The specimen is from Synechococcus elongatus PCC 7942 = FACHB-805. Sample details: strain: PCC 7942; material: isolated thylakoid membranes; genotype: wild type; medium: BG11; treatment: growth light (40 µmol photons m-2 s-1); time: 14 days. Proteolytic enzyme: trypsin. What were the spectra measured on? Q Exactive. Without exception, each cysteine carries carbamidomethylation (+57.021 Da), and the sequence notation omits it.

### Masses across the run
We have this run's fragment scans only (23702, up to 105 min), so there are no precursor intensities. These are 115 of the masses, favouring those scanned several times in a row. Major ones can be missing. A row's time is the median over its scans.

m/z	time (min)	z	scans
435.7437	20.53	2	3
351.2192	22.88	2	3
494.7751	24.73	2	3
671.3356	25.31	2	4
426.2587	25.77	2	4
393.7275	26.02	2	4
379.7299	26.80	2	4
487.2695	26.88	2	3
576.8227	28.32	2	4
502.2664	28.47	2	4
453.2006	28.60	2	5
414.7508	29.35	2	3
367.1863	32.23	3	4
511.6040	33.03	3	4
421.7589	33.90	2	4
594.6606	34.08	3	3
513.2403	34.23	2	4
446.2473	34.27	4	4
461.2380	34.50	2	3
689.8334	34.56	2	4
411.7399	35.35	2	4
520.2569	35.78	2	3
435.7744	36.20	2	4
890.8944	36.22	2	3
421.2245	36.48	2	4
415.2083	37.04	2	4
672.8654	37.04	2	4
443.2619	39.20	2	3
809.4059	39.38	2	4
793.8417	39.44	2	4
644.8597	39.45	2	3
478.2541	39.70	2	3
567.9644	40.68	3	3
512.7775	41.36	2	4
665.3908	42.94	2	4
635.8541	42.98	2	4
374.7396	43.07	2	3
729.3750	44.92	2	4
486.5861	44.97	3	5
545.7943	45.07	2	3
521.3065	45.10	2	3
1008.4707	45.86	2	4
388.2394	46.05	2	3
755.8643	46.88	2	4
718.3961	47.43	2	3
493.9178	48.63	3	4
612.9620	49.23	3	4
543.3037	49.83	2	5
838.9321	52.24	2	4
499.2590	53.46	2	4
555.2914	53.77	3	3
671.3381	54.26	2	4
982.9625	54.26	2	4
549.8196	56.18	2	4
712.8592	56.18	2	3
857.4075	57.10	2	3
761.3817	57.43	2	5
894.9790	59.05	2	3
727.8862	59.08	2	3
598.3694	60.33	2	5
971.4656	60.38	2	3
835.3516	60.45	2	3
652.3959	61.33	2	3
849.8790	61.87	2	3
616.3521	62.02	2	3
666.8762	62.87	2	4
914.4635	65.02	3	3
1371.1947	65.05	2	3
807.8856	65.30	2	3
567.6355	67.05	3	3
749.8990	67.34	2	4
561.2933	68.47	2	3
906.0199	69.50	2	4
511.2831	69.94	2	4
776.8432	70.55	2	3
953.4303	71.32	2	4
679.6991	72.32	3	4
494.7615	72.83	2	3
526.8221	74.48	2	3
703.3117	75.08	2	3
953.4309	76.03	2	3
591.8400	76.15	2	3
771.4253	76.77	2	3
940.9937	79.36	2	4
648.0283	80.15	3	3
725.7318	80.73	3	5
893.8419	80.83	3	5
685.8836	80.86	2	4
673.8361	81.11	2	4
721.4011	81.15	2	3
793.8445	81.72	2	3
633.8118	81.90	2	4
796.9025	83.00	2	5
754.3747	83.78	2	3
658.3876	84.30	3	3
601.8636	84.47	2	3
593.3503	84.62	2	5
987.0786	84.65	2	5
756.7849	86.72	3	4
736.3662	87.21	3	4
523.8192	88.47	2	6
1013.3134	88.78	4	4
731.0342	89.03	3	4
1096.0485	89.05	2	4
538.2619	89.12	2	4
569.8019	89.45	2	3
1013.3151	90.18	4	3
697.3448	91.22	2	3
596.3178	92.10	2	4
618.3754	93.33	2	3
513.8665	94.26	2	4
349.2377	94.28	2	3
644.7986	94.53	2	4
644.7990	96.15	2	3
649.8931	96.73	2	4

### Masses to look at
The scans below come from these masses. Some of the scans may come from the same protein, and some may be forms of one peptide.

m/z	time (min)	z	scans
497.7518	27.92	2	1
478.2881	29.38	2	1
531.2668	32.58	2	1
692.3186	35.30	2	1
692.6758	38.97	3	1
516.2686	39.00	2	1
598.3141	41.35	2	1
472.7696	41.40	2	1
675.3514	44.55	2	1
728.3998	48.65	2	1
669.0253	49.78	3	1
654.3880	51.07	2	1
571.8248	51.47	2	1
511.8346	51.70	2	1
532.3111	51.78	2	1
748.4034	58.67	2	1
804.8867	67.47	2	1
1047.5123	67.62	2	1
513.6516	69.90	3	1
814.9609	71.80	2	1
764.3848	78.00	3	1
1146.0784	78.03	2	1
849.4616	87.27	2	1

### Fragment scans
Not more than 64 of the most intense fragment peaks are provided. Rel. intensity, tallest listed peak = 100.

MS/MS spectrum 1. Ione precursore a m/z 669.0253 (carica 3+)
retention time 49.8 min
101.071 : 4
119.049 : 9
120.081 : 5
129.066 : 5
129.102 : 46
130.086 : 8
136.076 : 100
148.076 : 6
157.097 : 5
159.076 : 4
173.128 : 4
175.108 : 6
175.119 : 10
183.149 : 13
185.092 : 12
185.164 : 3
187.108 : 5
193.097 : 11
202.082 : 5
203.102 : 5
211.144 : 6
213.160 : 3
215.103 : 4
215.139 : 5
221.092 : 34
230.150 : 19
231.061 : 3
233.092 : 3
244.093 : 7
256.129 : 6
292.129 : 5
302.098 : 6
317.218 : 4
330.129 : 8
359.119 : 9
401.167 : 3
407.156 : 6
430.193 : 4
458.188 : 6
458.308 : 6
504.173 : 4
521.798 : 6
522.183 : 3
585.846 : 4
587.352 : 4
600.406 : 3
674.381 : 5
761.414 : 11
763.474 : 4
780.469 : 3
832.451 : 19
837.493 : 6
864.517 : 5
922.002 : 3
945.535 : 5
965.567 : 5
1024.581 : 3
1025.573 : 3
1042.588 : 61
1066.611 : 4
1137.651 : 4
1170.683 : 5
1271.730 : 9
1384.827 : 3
Proposed peptide: YGADDVITKPIASSELVAR
ID confidence: high
Identified fragments:
* 101.071 = int. GA-CO
* 129.066 = int. GA
* 136.076 = Imm-Y
* 159.076 = int. AS
* 175.119 = y1
* 183.149 = int. PI-CO
* 185.164 = int. VI-CO
* 187.108 = int. DV-CO
* 193.097 = a2
* 211.144 = int. PI
* 213.160 = int. VI
* 215.103 = int. DV
* 215.139 = int. IT
* 221.092 = b2
* 230.150 = int. TK
* 231.061 = int. DD
* 244.093 = int. GAD
* 292.129 = b3
* 302.098 = int. ADD
* 330.129 = int. DDV
* 359.119 = int. GADD
* 401.167 = int. ADDV
* 407.156 = b4
* 458.308 = y4
* 504.173 = b5-H2O
* 521.798 = y10++
* 522.183 = b5
* 585.846 = y11++
* 587.352 = y5
* 674.381 = y6
* 761.414 = y7
* 832.451 = y8
* 945.535 = y9
* 1024.581 = y10-H2O
* 1042.588 = y10
* 1170.683 = y11
* 1271.730 = y12
* 1384.827 = y13

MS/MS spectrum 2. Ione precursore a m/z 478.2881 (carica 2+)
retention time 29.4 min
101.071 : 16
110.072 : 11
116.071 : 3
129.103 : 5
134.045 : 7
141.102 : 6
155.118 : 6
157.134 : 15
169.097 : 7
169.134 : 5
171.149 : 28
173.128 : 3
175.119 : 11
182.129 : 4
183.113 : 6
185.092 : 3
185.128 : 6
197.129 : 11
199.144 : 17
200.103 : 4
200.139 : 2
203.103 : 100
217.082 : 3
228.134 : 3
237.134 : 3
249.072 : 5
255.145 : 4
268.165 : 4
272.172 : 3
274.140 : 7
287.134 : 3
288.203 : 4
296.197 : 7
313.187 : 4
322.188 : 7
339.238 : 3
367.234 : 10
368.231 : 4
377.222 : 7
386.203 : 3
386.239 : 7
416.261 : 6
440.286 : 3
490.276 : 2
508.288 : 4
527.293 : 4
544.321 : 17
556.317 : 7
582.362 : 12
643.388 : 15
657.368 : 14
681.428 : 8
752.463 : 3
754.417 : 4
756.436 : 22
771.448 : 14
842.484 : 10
Proposed peptide: LAQVQQLR
ID confidence: high
Identified fragments:
* 101.071 = Imm-Q
* 157.134 = a2
* 175.119 = y1
* 185.128 = b2
* 288.203 = y2
* 313.187 = b3
* 416.261 = y3
* 527.293 = y4-NH3
* 544.321 = y4
* 643.388 = y5
* 754.417 = y6-NH3
* 771.448 = y6
* 842.484 = y7

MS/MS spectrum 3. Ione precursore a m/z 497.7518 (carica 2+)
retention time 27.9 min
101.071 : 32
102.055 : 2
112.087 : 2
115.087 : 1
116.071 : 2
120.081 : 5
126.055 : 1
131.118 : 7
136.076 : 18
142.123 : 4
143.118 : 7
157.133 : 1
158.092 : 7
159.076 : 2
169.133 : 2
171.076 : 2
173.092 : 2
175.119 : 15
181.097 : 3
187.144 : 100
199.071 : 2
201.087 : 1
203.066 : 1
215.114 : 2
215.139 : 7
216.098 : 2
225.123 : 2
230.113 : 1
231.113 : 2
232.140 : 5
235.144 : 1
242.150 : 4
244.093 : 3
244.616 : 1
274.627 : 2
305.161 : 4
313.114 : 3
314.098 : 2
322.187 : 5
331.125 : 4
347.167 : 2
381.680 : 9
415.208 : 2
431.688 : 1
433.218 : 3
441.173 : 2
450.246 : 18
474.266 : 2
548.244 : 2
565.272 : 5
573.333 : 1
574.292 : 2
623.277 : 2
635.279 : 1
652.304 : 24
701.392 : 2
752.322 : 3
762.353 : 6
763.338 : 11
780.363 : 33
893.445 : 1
Proposed peptide: TLQSDQFR
ID confidence: high
Identified fragments:
* 101.071 = Imm-Q
* 112.087 = Imm-R-NH3
* 120.081 = Imm-F
* 158.092 = y1-NH3
* 175.119 = y1
* 187.144 = a2
* 203.066 = int. SD
* 215.139 = b2
* 216.098 = int. QS
* 242.150 = int. LQ
* 244.093 = int. DQ
* 274.627 = y4-NH3++
* 305.161 = y2-NH3
* 313.114 = int. QSD-H2O
* 322.187 = y2
* 331.125 = int. QSD
* 381.680 = y6-H2O++
* 433.218 = y3-NH3
* 450.246 = y3
* 548.244 = y4-NH3
* 565.272 = y4
* 635.279 = y5-NH3
* 652.304 = y5
* 762.353 = y6-H2O
* 763.338 = y6-NH3
* 780.363 = y6
* 893.445 = y7

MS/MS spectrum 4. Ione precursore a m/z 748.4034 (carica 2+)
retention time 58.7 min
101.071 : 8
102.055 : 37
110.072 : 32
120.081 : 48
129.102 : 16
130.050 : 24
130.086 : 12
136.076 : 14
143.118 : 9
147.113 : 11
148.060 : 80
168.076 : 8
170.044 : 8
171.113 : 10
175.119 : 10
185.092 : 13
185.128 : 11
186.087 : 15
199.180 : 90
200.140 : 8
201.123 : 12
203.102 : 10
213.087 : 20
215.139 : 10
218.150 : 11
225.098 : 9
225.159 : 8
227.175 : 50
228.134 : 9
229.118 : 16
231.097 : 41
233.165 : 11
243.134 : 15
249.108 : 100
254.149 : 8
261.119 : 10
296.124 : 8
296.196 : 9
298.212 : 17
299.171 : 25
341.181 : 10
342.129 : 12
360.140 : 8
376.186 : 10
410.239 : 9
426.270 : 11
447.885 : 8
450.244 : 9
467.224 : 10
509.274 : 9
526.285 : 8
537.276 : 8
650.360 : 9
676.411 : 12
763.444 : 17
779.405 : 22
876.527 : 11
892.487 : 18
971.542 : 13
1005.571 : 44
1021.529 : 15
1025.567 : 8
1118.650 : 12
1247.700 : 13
Proposed peptide: ILAAGLHSLELETE
ID confidence: high
Identified fragments:
* 102.055 = Imm-E
* 110.072 = Imm-H
* 130.050 = y1-H2O
* 143.118 = int. GL-CO
* 148.060 = y1
* 171.113 = int. GL
* 185.128 = int. LA
* 199.180 = a2
* 201.123 = int. SL
* 215.139 = int. LE-CO
* 225.098 = int. HS
* 227.175 = b2
* 231.097 = y2-H2O
* 243.134 = int. LE
* 249.108 = y2
* 298.212 = b3
* 360.140 = y3-H2O
* 426.270 = b5
* 467.224 = int. HSLE
* 676.411 = b7
* 763.444 = b8
* 876.527 = b9
* 1005.571 = b10
* 1118.650 = b11
* 1247.700 = b12

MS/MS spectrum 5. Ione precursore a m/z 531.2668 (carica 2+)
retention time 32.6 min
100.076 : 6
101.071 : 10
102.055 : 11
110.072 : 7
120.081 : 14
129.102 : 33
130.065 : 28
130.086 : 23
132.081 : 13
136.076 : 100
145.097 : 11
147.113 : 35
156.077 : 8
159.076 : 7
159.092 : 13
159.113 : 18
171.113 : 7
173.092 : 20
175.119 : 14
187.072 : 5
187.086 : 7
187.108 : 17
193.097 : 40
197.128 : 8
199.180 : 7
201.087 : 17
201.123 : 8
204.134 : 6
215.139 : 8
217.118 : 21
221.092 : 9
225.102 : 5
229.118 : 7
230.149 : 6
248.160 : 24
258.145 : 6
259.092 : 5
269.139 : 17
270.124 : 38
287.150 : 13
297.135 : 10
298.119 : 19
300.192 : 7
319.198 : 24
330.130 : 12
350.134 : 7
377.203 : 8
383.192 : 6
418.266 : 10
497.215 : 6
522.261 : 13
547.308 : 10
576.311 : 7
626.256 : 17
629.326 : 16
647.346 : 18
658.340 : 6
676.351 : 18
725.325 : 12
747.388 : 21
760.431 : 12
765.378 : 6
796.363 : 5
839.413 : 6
Proposed peptide: QWAEEVATK
ID confidence: high
Identified fragments:
* 101.071 = a1
* 102.055 = Imm-E
* 129.102 = y1-H2O
* 130.086 = y1-NH3
* 147.113 = y1
* 159.092 = Imm-W
* 201.123 = y4-NH3++
* 230.149 = y2-H2O
* 248.160 = y2
* 287.150 = a2
* 297.135 = b2-H2O
* 298.119 = b2-NH3
* 319.198 = y3
* 330.130 = int. AEE
* 418.266 = y4
* 497.215 = b4-H2O
* 522.261 = precursor-H2O++
* 547.308 = y5
* 626.256 = b5-H2O
* 658.340 = y6-H2O
* 676.351 = y6
* 725.325 = b6-H2O
* 747.388 = y7
* 796.363 = b7-H2O

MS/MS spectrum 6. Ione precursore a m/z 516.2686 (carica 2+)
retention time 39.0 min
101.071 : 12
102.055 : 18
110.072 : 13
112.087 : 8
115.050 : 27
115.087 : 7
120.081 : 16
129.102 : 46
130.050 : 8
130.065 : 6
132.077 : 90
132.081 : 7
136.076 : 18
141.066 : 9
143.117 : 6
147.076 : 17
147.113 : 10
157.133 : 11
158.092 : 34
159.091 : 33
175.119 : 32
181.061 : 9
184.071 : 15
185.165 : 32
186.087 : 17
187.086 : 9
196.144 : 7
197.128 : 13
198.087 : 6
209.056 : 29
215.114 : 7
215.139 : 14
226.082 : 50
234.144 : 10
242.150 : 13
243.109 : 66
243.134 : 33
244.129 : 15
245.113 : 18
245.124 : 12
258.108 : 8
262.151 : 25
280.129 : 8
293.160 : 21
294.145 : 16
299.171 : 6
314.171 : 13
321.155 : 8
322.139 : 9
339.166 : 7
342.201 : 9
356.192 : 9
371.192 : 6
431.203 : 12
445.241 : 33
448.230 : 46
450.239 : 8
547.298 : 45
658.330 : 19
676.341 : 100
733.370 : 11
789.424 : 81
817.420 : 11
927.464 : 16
Proposed peptide: NQIEVWSR
ID confidence: high
Identified fragments:
* 101.071 = Imm-Q
* 102.055 = Imm-E
* 112.087 = Imm-R-NH3
* 158.092 = y1-NH3
* 159.091 = Imm-W
* 175.119 = y1
* 215.114 = a2
* 215.139 = int. IE-CO
* 226.082 = b2-NH3
* 242.150 = int. QI
* 243.109 = b2
* 243.134 = int. IE
* 245.124 = y2-NH3
* 262.151 = y2
* 339.166 = b3-NH3
* 342.201 = int. IEV
* 356.192 = b3
* 371.192 = int. QIE
* 431.203 = y3-NH3
* 448.230 = y3
* 450.239 = y7-H2O++
* 547.298 = y4
* 658.330 = y5-H2O
* 676.341 = y5
* 789.424 = y6

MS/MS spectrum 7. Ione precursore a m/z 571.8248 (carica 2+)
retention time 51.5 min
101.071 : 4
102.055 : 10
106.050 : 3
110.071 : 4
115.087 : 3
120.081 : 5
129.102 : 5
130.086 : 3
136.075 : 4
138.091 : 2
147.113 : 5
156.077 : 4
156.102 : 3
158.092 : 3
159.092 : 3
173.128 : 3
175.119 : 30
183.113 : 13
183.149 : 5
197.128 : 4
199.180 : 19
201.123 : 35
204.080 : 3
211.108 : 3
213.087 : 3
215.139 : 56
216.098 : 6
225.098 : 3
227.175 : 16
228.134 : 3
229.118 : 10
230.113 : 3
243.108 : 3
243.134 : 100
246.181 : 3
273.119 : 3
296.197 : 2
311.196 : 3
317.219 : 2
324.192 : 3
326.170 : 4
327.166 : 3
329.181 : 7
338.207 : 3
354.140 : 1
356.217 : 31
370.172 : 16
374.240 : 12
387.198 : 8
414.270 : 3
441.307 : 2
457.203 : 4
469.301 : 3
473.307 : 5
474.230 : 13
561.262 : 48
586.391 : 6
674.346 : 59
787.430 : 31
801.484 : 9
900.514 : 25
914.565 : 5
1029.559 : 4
Proposed peptide: LELLLSSPDR
ID confidence: high
Identified fragments:
* 102.055 = Imm-E
* 158.092 = y1-NH3
* 173.128 = int. LS-CO
* 175.119 = y1
* 183.113 = int. LS-H2O
* 199.180 = int. LL-CO
* 201.123 = int. LS
* 213.087 = int. PD
* 215.139 = a2
* 227.175 = int. LL
* 243.134 = b2
* 273.119 = y2-NH3
* 338.207 = b3-H2O
* 356.217 = b3
* 370.172 = y3-NH3
* 387.198 = y3
* 441.307 = a4
* 457.203 = y4-NH3
* 469.301 = b4
* 474.230 = y4
* 561.262 = y5
* 674.346 = y6
* 787.430 = y7
* 900.514 = y8
* 1029.559 = y9

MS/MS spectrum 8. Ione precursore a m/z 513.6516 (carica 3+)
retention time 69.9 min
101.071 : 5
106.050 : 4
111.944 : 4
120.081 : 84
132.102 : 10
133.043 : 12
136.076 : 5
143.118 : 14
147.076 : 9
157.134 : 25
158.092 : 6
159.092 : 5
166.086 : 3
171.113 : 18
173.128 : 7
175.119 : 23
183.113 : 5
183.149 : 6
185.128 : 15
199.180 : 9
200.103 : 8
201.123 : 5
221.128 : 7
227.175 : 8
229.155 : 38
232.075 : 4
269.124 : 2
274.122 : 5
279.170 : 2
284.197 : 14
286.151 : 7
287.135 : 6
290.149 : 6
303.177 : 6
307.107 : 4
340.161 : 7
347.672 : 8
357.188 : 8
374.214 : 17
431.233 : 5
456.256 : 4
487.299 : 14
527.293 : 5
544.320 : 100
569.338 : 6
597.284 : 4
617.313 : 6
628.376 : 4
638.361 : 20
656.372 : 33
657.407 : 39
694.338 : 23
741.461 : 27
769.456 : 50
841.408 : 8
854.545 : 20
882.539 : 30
Proposed peptide: AREVLSLLLGLAQR
ID confidence: high
Identified fragments:
* 101.071 = Imm-Q
* 143.118 = int. LG-CO
* 157.134 = int. LA-CO
* 158.092 = y1-NH3
* 171.113 = int. LG
* 173.128 = int. LS-CO
* 175.119 = y1
* 183.113 = int. LS-H2O
* 185.128 = int. LA
* 199.180 = int. LL-CO
* 200.103 = int. AQ
* 201.123 = int. LS
* 227.175 = int. LL
* 284.197 = int. LLG
* 286.151 = y2-NH3
* 303.177 = y2
* 340.161 = b3-NH3
* 357.188 = b3
* 374.214 = y3
* 456.256 = b4
* 487.299 = y4
* 527.293 = y5-NH3
* 544.320 = y5
* 569.338 = b5
* 628.376 = a6
* 638.361 = b6-H2O
* 656.372 = b6
* 657.407 = y6
* 741.461 = a7
* 769.456 = b7
* 854.545 = a8
* 882.539 = b8

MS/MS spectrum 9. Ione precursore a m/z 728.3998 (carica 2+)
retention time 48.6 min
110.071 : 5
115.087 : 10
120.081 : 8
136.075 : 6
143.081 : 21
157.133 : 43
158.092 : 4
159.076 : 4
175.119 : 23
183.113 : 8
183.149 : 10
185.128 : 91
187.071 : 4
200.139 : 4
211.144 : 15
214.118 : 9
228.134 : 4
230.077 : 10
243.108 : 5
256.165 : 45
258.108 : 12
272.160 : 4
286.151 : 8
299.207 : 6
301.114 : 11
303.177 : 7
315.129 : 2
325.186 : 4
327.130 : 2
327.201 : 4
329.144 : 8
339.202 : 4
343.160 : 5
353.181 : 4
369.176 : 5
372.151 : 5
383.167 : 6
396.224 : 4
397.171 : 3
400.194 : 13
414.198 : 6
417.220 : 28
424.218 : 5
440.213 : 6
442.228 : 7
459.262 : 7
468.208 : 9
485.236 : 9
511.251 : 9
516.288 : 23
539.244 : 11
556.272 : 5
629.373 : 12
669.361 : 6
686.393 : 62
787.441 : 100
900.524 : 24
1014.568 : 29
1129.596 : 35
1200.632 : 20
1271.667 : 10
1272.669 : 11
Proposed peptide: LAAADNLTGLVNQR
ID confidence: high
Identified fragments:
* 115.087 = int. AA-CO
* 143.081 = int. AA
* 157.133 = a2
* 158.092 = y1-NH3
* 159.076 = int. TG
* 175.119 = y1
* 185.128 = b2
* 187.071 = int. AD
* 200.139 = int. NL-CO
* 214.118 = int. VN
* 228.134 = int. NL
* 230.077 = int. DN
* 243.108 = int. NQ
* 256.165 = b3
* 258.108 = int. AAD
* 272.160 = int. LTG
* 286.151 = y2-NH3
* 299.207 = a4
* 301.114 = int. ADN
* 303.177 = y2
* 327.201 = b4
* 329.144 = int. AAAD
* 343.160 = int. DNL
* 372.151 = int. AADN
* 400.194 = y3-NH3
* 414.198 = int. ADNL
* 417.220 = y3
* 424.218 = b5-H2O
* 442.228 = b5
* 516.288 = y4
* 539.244 = b6-NH3
* 556.272 = b6
* 629.373 = y5
* 669.361 = b7
* 686.393 = y6
* 787.441 = y7
* 900.524 = y8
* 1014.568 = y9
* 1129.596 = y10
* 1200.632 = y11
* 1271.667 = y12
* 1272.669 = y12 M+1

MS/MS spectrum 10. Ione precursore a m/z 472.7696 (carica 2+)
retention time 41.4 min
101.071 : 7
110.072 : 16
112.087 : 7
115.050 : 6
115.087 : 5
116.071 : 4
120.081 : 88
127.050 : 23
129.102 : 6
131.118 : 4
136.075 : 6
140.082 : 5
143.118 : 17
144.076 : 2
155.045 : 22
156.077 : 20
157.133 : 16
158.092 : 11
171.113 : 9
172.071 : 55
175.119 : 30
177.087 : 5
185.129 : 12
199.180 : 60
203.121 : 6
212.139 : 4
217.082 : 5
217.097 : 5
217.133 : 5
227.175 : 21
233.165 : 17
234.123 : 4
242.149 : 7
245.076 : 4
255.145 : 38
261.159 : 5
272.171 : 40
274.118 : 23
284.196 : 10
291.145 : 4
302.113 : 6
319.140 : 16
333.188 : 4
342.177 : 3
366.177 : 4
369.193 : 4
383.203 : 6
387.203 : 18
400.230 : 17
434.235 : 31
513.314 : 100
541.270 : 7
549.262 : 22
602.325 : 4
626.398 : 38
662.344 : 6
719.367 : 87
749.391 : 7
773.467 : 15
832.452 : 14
Proposed peptide: GNFILQPR
ID confidence: high
Identified fragments:
* 101.071 = Imm-Q
* 112.087 = Imm-R-NH3
* 120.081 = Imm-F
* 144.076 = a2
* 155.045 = b2-NH3
* 158.092 = y1-NH3
* 172.071 = b2
* 175.119 = y1
* 199.180 = int. IL-CO
* 227.175 = int. IL
* 233.165 = int. FI-CO
* 242.149 = int. LQ
* 255.145 = y2-NH3
* 261.159 = int. FI
* 272.171 = y2
* 291.145 = a3
* 302.113 = b3-NH3
* 319.140 = b3
* 383.203 = y3-NH3
* 400.230 = y3
* 513.314 = y4
* 626.398 = y5
* 773.467 = y6

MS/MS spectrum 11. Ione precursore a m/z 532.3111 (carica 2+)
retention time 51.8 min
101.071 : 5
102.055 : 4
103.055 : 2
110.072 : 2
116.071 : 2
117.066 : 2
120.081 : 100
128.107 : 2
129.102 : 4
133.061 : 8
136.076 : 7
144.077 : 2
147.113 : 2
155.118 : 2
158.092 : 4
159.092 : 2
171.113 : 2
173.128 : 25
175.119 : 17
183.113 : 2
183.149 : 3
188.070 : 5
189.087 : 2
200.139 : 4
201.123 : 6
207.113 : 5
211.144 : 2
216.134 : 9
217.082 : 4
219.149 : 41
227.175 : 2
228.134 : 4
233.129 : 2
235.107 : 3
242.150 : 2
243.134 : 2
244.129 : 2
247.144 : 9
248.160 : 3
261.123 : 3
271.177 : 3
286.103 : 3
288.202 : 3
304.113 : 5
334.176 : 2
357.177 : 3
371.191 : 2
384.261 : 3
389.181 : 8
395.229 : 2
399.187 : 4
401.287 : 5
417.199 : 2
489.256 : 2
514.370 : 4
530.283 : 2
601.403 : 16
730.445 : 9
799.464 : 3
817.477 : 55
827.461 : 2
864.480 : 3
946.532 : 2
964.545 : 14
Proposed peptide: VFSESILLR
ID confidence: high
Identified fragments:
* 102.055 = Imm-E
* 120.081 = Imm-F
* 158.092 = y1-NH3
* 173.128 = int. SI-CO
* 175.119 = y1
* 183.113 = int. SI-H2O
* 189.087 = int. SE-CO
* 201.123 = int. SI
* 207.113 = int. FS-CO
* 217.082 = int. SE
* 219.149 = a2
* 227.175 = int. IL
* 235.107 = int. FS
* 247.144 = b2
* 271.177 = y2-NH3
* 286.103 = int. SES-H2O
* 288.202 = y2
* 304.113 = int. SES
* 334.176 = b3
* 384.261 = y3-NH3
* 401.287 = y3
* 417.199 = int. SESI
* 514.370 = y4
* 601.403 = y5
* 730.445 = y6
* 799.464 = y7-H2O
* 817.477 = y7
* 946.532 = y8-H2O
* 964.545 = y8

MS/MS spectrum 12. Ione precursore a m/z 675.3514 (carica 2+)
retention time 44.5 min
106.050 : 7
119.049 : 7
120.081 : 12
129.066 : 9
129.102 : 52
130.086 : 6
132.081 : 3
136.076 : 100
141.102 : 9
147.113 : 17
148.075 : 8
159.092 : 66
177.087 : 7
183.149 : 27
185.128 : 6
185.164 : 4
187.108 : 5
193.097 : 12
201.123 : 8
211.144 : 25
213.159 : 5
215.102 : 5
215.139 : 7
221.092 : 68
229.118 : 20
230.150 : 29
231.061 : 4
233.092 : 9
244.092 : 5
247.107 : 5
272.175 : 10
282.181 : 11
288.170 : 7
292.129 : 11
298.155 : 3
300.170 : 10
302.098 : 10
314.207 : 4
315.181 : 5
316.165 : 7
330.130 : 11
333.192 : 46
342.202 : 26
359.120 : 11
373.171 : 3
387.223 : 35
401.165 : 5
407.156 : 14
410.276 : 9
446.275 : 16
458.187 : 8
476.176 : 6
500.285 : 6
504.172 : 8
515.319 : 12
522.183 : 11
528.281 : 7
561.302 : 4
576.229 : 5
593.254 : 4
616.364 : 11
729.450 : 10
Compared with scan 1, the neutral mass is about 655.37 Da lighter. Recurring here: scan 1's b2, b3, b4 and b5. Shifted by that mass: that scan's y7 to 106.050 (y1 here), y8 to 177.087 (y2 here), y10 to 387.223 (y4 here), y11 to 515.319 (y5 here), y12 to 616.364 (y6 here).
Proposed peptide: YGADDVITKPIAS
ID confidence: high
Identified fragments:
* 106.050 = y1
* 136.076 = Imm-Y
* 177.087 = y2
* 193.097 = a2
* 221.092 = b2
* 244.092 = int. GAD
* 282.181 = int. PIA
* 292.129 = b3
* 300.170 = y6-NH3++
* 302.098 = int. ADD
* 314.207 = int. VIT
* 330.130 = int. DDV
* 359.120 = int. GADD
* 387.223 = y4
* 401.165 = int. ADDV
* 407.156 = b4
* 410.276 = int. KPIA
* 504.172 = b5-H2O
* 515.319 = y5
* 522.183 = b5
* 616.364 = y6
* 729.450 = y7

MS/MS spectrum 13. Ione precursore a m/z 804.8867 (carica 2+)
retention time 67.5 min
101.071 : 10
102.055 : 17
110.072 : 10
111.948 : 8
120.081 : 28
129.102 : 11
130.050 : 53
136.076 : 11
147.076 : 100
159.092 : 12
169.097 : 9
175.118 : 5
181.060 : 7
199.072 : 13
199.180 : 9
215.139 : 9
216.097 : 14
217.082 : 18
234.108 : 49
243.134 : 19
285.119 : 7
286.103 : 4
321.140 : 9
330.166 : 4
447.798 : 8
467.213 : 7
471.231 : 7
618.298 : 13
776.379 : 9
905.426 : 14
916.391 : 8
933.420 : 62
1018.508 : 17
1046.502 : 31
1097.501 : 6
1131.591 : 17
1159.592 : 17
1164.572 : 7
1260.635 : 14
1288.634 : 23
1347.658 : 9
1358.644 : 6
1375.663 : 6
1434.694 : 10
Proposed peptide: RGEQFWEILESSQ
ID confidence: high
Identified fragments:
* 101.071 = Imm-Q
* 102.055 = Imm-E
* 120.081 = Imm-F
* 130.050 = y1-NH3
* 147.076 = y1
* 159.092 = Imm-W
* 215.139 = int. EI-CO
* 216.097 = y2-H2O
* 217.082 = y2-NH3
* 234.108 = y2
* 243.134 = int. EI
* 321.140 = y3
* 330.166 = int. LES
* 467.213 = b7++
* 471.231 = b4
* 618.298 = b5
* 905.426 = a7
* 916.391 = b7-NH3
* 933.420 = b7
* 1018.508 = a8
* 1046.502 = b8
* 1131.591 = a9
* 1159.592 = b9
* 1260.635 = a10
* 1288.634 = b10
* 1358.644 = b11-NH3
* 1375.663 = b11

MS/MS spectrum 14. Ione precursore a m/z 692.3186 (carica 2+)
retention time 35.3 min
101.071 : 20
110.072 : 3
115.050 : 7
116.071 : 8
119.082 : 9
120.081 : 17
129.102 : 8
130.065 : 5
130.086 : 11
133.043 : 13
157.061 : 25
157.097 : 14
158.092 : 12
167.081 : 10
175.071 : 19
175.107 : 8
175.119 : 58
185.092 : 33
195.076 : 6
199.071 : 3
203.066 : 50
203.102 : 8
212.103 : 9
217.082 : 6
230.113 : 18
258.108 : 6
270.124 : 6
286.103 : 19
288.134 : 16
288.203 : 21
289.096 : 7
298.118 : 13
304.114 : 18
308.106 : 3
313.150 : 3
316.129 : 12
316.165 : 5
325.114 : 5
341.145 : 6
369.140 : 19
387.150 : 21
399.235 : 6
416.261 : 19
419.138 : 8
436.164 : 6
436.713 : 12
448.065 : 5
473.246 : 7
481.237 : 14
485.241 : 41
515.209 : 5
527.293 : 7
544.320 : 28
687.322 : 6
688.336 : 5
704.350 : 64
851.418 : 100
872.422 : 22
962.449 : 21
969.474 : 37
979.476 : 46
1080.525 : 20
Proposed peptide: SDTTQFCQQLR
ID confidence: high
Identified fragments:
* 101.071 = Imm-Q
* 120.081 = Imm-F
* 133.043 = Imm-C(cam)
* 158.092 = y1-NH3
* 175.071 = a2
* 175.107 = int. TT-CO
* 175.119 = y1
* 185.092 = int. TT-H2O
* 199.071 = int. DT-H2O
* 203.066 = b2
* 203.102 = int. TT
* 212.103 = int. TQ-H2O
* 217.082 = int. DT
* 230.113 = int. TQ
* 286.103 = b3-H2O
* 288.203 = y2
* 289.096 = int. CQ
* 304.114 = b3
* 308.106 = int. FC
* 387.150 = b4-H2O
* 399.235 = y3-NH3
* 416.261 = y3
* 436.164 = int. QFC
* 515.209 = b5-H2O
* 527.293 = y4-NH3
* 544.320 = y4
* 687.322 = y5-NH3
* 704.350 = y5
* 851.418 = y6
* 962.449 = y7-NH3
* 979.476 = y7
* 1080.525 = y8

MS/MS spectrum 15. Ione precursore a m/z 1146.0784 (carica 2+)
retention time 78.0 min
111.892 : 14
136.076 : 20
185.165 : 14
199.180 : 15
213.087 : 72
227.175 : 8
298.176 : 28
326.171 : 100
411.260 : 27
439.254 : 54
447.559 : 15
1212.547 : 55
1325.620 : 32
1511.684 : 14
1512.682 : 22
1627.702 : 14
Proposed peptide: PDLIILDADLPGYNGFELCR
ID confidence: fairly high
Identified fragments:
* 136.076 = Imm-Y
* 199.180 = int. LI-CO
* 213.087 = b2
* 227.175 = int. LI
* 298.176 = a3
* 326.171 = b3
* 411.260 = a4
* 439.254 = b4
* 1212.547 = y10
* 1325.620 = y11
* 1511.684 = y13
* 1512.682 = y13 M+1

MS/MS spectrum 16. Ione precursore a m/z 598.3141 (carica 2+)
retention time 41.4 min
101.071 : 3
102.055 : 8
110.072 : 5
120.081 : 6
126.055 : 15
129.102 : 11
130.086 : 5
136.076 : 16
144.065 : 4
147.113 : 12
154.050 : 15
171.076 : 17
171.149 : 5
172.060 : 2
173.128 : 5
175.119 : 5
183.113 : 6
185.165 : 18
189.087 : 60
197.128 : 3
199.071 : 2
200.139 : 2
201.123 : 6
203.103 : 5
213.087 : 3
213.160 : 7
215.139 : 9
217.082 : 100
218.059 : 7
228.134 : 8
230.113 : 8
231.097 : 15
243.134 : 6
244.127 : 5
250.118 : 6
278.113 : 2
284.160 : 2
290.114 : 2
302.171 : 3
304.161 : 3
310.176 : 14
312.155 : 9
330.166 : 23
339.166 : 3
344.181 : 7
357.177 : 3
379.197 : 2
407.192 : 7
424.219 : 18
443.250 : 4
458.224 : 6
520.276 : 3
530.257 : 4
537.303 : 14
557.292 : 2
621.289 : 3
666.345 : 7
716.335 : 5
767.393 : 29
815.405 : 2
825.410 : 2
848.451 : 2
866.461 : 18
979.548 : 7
Proposed peptide: SEIVTELNYK
ID confidence: high
Identified fragments:
* 102.055 = Imm-E
* 129.102 = y1-H2O
* 130.086 = y1-NH3
* 136.076 = Imm-Y
* 147.113 = y1
* 173.128 = int. VT-CO
* 183.113 = int. VT-H2O
* 185.165 = int. IV-CO
* 189.087 = a2
* 199.071 = b2-H2O
* 200.139 = int. LN-CO
* 201.123 = int. VT
* 203.103 = int. TE-CO
* 213.087 = int. TE-H2O
* 213.160 = int. IV
* 215.139 = int. EI-CO
* 217.082 = b2
* 228.134 = int. LN
* 231.097 = int. TE
* 243.134 = int. EI
* 250.118 = int. NY-CO
* 278.113 = int. NY
* 302.171 = a3
* 310.176 = y2
* 312.155 = b3-H2O
* 330.166 = b3
* 339.166 = int. ELN-H2O
* 344.181 = int. TEL
* 357.177 = int. ELN
* 407.192 = y3-NH3
* 424.219 = y3
* 443.250 = int. EIVT
* 458.224 = int. TELN
* 520.276 = y4-NH3
* 537.303 = y4
* 666.345 = y5
* 767.393 = y6
* 848.451 = y7-H2O
* 866.461 = y7
* 979.548 = y8

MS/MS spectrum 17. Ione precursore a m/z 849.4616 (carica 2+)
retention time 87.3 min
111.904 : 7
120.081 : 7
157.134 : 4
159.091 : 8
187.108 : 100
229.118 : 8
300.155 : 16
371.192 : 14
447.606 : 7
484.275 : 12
Proposed peptide: LDAIAITLSGWEQIPA
ID confidence: medium
Identified fragments:
* 159.091 = Imm-W
* 187.108 = y2
* 229.118 = b2
* 300.155 = b3
* 371.192 = int. EQI
* 484.275 = b5

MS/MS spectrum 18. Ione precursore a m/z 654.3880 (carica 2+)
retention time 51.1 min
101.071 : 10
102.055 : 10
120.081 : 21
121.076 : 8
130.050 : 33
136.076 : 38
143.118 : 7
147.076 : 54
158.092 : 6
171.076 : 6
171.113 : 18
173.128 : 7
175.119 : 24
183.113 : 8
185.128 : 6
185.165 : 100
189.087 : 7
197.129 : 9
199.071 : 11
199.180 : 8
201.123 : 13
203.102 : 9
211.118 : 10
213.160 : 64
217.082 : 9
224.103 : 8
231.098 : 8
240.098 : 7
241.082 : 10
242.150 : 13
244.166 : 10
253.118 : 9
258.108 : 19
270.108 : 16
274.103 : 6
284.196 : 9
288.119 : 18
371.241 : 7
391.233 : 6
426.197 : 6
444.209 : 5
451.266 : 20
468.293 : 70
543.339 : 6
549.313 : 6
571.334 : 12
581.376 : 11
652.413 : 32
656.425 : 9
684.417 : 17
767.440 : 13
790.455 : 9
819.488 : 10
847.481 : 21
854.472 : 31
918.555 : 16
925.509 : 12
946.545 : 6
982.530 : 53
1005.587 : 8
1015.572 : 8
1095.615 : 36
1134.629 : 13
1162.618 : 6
Proposed peptide: VLLGASDALPPVR
ID confidence: high
Identified fragments:
* 143.118 = int. LG-CO
* 158.092 = y1-NH3
* 171.113 = int. LG
* 175.119 = y1
* 185.128 = int. AL
* 185.165 = a2
* 197.129 = int. PV
* 213.160 = b2
* 242.150 = int. LGA
* 274.103 = int. ASD
* 284.196 = int. LLG
* 371.241 = y3
* 451.266 = y4-NH3
* 468.293 = y4
* 581.376 = y5
* 652.413 = y6
* 767.440 = y7
* 854.472 = y8
* 925.509 = y9
* 982.530 = y10
* 1095.615 = y11

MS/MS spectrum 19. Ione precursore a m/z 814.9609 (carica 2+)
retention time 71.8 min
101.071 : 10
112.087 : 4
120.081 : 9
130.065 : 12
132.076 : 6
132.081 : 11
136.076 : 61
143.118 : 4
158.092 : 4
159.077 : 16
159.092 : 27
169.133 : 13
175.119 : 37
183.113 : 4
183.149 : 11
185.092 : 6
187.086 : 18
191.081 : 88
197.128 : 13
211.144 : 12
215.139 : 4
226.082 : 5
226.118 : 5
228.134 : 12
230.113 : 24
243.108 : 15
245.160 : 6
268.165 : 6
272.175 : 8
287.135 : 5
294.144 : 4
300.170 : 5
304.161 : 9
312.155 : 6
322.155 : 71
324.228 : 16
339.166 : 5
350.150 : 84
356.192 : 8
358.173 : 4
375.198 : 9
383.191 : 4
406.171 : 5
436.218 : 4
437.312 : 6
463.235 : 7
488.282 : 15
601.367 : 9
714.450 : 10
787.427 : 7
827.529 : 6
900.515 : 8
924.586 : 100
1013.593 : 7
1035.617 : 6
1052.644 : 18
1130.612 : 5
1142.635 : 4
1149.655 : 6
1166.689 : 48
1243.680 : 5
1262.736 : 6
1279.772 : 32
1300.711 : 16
Proposed peptide: YWINQPILILAER
ID confidence: high
Identified fragments:
* 101.071 = Imm-Q
* 112.087 = Imm-R-NH3
* 136.076 = Imm-Y
* 158.092 = y1-NH3
* 159.092 = Imm-W
* 175.119 = y1
* 183.149 = int. PI-CO
* 211.144 = int. PI
* 226.118 = int. QP
* 228.134 = int. IN
* 243.108 = int. NQ
* 272.175 = int. WI-CO
* 287.135 = y2-NH3
* 300.170 = int. WI
* 304.161 = y2
* 322.155 = a2
* 324.228 = int. PIL
* 350.150 = b2
* 356.192 = int. INQ
* 358.173 = y3-NH3
* 375.198 = y3
* 437.312 = int. PILI
* 463.235 = b3
* 488.282 = y4
* 601.367 = y5
* 714.450 = y6
* 827.529 = y7
* 924.586 = y8
* 1035.617 = y9-NH3
* 1052.644 = y9
* 1149.655 = y10-NH3
* 1166.689 = y10
* 1262.736 = y11-NH3
* 1279.772 = y11

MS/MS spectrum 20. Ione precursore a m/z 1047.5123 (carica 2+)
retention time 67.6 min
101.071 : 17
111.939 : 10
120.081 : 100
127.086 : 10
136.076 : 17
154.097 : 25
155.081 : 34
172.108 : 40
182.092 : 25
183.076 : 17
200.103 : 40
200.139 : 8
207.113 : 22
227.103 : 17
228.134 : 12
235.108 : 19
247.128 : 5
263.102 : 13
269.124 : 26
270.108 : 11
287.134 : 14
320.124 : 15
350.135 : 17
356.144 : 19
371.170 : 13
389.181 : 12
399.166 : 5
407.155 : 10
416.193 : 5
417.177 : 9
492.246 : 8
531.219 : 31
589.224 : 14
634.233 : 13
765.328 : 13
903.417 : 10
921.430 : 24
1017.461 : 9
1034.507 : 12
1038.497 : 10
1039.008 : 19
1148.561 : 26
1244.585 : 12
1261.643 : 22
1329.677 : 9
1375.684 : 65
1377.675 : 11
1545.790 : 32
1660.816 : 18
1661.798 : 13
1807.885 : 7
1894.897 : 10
Proposed peptide: QASFDGINLNLRPEEYDL
ID confidence: high
Identified fragments:
* 101.071 = a1
* 120.081 = Imm-F
* 136.076 = Imm-Y
* 172.108 = a2
* 182.092 = b2-H2O
* 183.076 = b2-NH3
* 200.103 = b2
* 200.139 = int. IN-CO
* 207.113 = int. SF-CO
* 227.103 = int. PE
* 228.134 = int. IN
* 235.108 = int. SF
* 247.128 = y2
* 263.102 = int. FD
* 269.124 = b3-H2O
* 270.108 = b3-NH3
* 287.134 = b3
* 320.124 = int. FDG
* 350.135 = int. SFD
* 356.144 = int. PEE
* 407.155 = int. SFDG
* 416.193 = b4-H2O
* 417.177 = b4-NH3
* 531.219 = b5-H2O
* 589.224 = b6-NH3
* 634.233 = int. PEEYD
* 765.328 = y6
* 903.417 = y7-H2O
* 921.430 = y7
* 1034.507 = y8
* 1038.497 = precursor-H2O++
* 1148.561 = y9
* 1261.643 = y10
* 1375.684 = y11
* 1545.790 = y13
* 1660.816 = y14
* 1807.885 = y15

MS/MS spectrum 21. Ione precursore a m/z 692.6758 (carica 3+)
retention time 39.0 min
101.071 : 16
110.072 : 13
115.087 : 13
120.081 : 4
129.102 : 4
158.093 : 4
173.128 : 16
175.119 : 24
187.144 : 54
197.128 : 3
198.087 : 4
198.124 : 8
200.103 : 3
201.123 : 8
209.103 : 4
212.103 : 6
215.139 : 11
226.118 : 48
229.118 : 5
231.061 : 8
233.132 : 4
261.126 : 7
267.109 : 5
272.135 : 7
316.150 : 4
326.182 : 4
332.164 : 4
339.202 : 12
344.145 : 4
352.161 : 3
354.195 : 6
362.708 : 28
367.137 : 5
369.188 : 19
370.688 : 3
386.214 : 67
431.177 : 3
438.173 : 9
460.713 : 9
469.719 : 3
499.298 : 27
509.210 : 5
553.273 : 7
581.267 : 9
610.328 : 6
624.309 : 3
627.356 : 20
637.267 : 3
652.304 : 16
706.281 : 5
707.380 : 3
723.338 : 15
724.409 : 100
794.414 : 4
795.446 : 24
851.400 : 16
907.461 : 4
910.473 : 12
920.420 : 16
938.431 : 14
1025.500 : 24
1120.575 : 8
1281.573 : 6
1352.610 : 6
Proposed peptide: TLDNHAAQSIDDAPQIPNR
ID confidence: high
Identified fragments:
* 101.071 = Imm-Q
* 110.072 = Imm-H
* 158.093 = y1-NH3
* 173.128 = int. SI-CO
* 175.119 = y1
* 187.144 = a2
* 197.128 = b2-H2O
* 198.124 = int. PQ-CO
* 200.103 = int. AQ
* 201.123 = int. SI
* 209.103 = int. HA
* 212.103 = int. PN
* 215.139 = b2
* 226.118 = int. PQ
* 229.118 = int. LD
* 231.061 = int. DD
* 272.135 = y2-NH3
* 316.150 = int. SID
* 339.202 = int. PQI
* 344.145 = int. IDD
* 354.195 = y6-NH3++
* 362.708 = y6++
* 367.137 = int. DNH
* 369.188 = y3-NH3
* 386.214 = y3
* 431.177 = int. SIDD
* 438.173 = int. DNHA
* 460.713 = b9-H2O++
* 469.719 = b9++
* 499.298 = y4
* 553.273 = a5
* 581.267 = b5
* 610.328 = y5-NH3
* 624.309 = a6
* 627.356 = y5
* 652.304 = b6
* 707.380 = y6-NH3
* 723.338 = b7
* 724.409 = y6
* 795.446 = y7
* 851.400 = b8
* 910.473 = y8
* 920.420 = b9-H2O
* 938.431 = b9
* 1025.500 = y9
* 1120.575 = y10-H2O
* 1281.573 = b12
* 1352.610 = b13

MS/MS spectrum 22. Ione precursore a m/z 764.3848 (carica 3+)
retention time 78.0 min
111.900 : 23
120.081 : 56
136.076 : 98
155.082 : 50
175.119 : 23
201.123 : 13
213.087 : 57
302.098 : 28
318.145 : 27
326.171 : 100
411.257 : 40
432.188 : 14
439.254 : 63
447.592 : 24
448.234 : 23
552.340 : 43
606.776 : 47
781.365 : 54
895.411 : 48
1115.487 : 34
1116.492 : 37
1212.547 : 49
The same neutral mass as scan 15, in a different charge state and at about the same time. Recurring here: that scan's b2, b3, b4 and y10.
Proposed peptide: PDLIILDADLPGYNGFELCR
ID confidence: high
Identified fragments:
* 120.081 = Imm-F
* 136.076 = Imm-Y
* 155.082 = int. PG
* 175.119 = y1
* 213.087 = b2
* 302.098 = int. DAD
* 318.145 = int. PGY
* 326.171 = b3
* 411.257 = a4
* 432.188 = int. PGYN
* 439.254 = b4
* 448.234 = y3
* 552.340 = b5
* 606.776 = y10++
* 781.365 = y6
* 895.411 = y7
* 1115.487 = y9
* 1116.492 = y9 M+1
* 1212.547 = y10

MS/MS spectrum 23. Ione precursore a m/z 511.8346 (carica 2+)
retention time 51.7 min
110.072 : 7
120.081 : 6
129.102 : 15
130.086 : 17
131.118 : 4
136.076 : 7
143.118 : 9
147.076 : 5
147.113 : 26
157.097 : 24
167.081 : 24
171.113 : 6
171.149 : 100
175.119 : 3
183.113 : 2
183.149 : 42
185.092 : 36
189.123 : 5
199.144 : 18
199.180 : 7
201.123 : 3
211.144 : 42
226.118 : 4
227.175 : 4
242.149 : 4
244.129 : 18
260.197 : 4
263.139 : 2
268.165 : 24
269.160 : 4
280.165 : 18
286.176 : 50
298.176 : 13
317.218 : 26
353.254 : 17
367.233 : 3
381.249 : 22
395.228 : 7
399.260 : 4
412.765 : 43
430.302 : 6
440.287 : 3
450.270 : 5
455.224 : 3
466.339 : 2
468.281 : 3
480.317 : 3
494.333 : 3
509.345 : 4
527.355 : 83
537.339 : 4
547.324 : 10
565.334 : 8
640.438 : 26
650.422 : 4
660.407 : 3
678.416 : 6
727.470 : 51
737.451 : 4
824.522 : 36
Proposed peptide: VVPSLPIGIK
ID confidence: high
Identified fragments:
* 129.102 = y1-H2O
* 130.086 = y1-NH3
* 143.118 = int. IG-CO
* 147.113 = y1
* 157.097 = int. PS-CO
* 167.081 = int. PS-H2O
* 171.113 = int. IG
* 171.149 = a2
* 183.113 = int. SL-H2O
* 183.149 = int. LP-CO
* 185.092 = int. PS
* 199.144 = b2
* 201.123 = int. SL
* 211.144 = int. LP
* 260.197 = y2
* 268.165 = int. PIG
* 280.165 = int. PSL-H2O
* 298.176 = int. PSL
* 317.218 = y3
* 381.249 = int. LPIG
* 395.228 = int. PSLP
* 412.765 = y8++
* 430.302 = y4
* 527.355 = y5
* 565.334 = int. PSLPIG
* 640.438 = y6
* 727.470 = y7
* 824.522 = y8

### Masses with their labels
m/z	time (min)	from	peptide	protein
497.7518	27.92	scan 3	TLQSDQFR	Response regulator receiver modulated diguanylate cyclase (Q31RY6)
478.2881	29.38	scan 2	LAQVQQLR	Response regulator receiver modulated diguanylate cyclase (Q31RY6)
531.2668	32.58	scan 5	QWAEEVATK	Response regulator receiver modulated diguanylate cyclase (Q31RY6)
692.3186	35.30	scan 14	SDTTQFCQQLR	Response regulator receiver modulated diguanylate cyclase (Q31RY6)
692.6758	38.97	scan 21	TLDNHAAQSIDDAPQIPNR	Response regulator receiver modulated diguanylate cyclase (Q31RY6)
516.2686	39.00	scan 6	NQIEVWSR	Response regulator receiver modulated diguanylate cyclase (Q31RY6)
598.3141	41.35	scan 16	SEIVTELNYK	Response regulator receiver modulated diguanylate cyclase (Q31RY6)
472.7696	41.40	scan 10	GNFILQPR	Response regulator receiver modulated diguanylate cyclase (Q31RY6)
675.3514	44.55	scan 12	YGADDVITKPIAS	Response regulator receiver modulated diguanylate cyclase (Q31RY6)
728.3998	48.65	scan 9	LAAADNLTGLVNQR	Response regulator receiver modulated diguanylate cyclase (Q31RY6)
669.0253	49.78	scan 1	YGADDVITKPIASSELVAR	Response regulator receiver modulated diguanylate cyclase (Q31RY6)
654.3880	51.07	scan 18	VLLGASDALPPVR	Response regulator receiver modulated diguanylate cyclase (Q31RY6)
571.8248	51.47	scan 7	LELLLSSPDR	Response regulator receiver modulated diguanylate cyclase (Q31RY6)
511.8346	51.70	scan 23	VVPSLPIGIK	Response regulator receiver modulated diguanylate cyclase (Q31RY6)
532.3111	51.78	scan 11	VFSESILLR	Response regulator receiver modulated diguanylate cyclase (Q31RY6)
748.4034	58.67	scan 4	ILAAGLHSLELETE	Response regulator receiver modulated diguanylate cyclase (Q31RY6)
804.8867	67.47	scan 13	RGEQFWEILESSQ	Response regulator receiver modulated diguanylate cyclase (Q31RY6)
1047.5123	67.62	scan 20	QASFDGINLNLRPEEYDL	Response regulator receiver modulated diguanylate cyclase (Q31RY6)
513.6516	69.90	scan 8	AREVLSLLLGLAQR	Response regulator receiver modulated diguanylate cyclase (Q31RY6)
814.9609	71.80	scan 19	YWINQPILILAER	Response regulator receiver modulated diguanylate cyclase (Q31RY6)
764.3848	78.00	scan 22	PDLIILDADLPGYNGFELCR	Response regulator receiver modulated diguanylate cyclase (Q31RY6)
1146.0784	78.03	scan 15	PDLIILDADLPGYNGFELCR	Response regulator receiver modulated diguanylate cyclase (Q31RY6)
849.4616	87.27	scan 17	LDAIAITLSGWEQIPA (uncertain)	Response regulator receiver modulated diguanylate cyclase (Q31RY6), if the peptide is right

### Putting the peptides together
- Scans 1, 2, 3, 4, 5, 6, 7, 8, 9, 10, 11, 12, 13, 14, 15, 16, 18, 19, 20, 21, 22 and 23: 21 peptides of Response regulator receiver modulated diguanylate cyclase (Synpcc7942_0151, Q31RY6). These scans cover residues 30-39, 58-68, 128-135, 137-144, 147-183, 198-207, 233-251, 312-325, 335-355, 373-380, 383-391, 524-556, 563-575, 587-605, 619-632 and 634-647 of its 796 residues. Scan 17 may belong here too.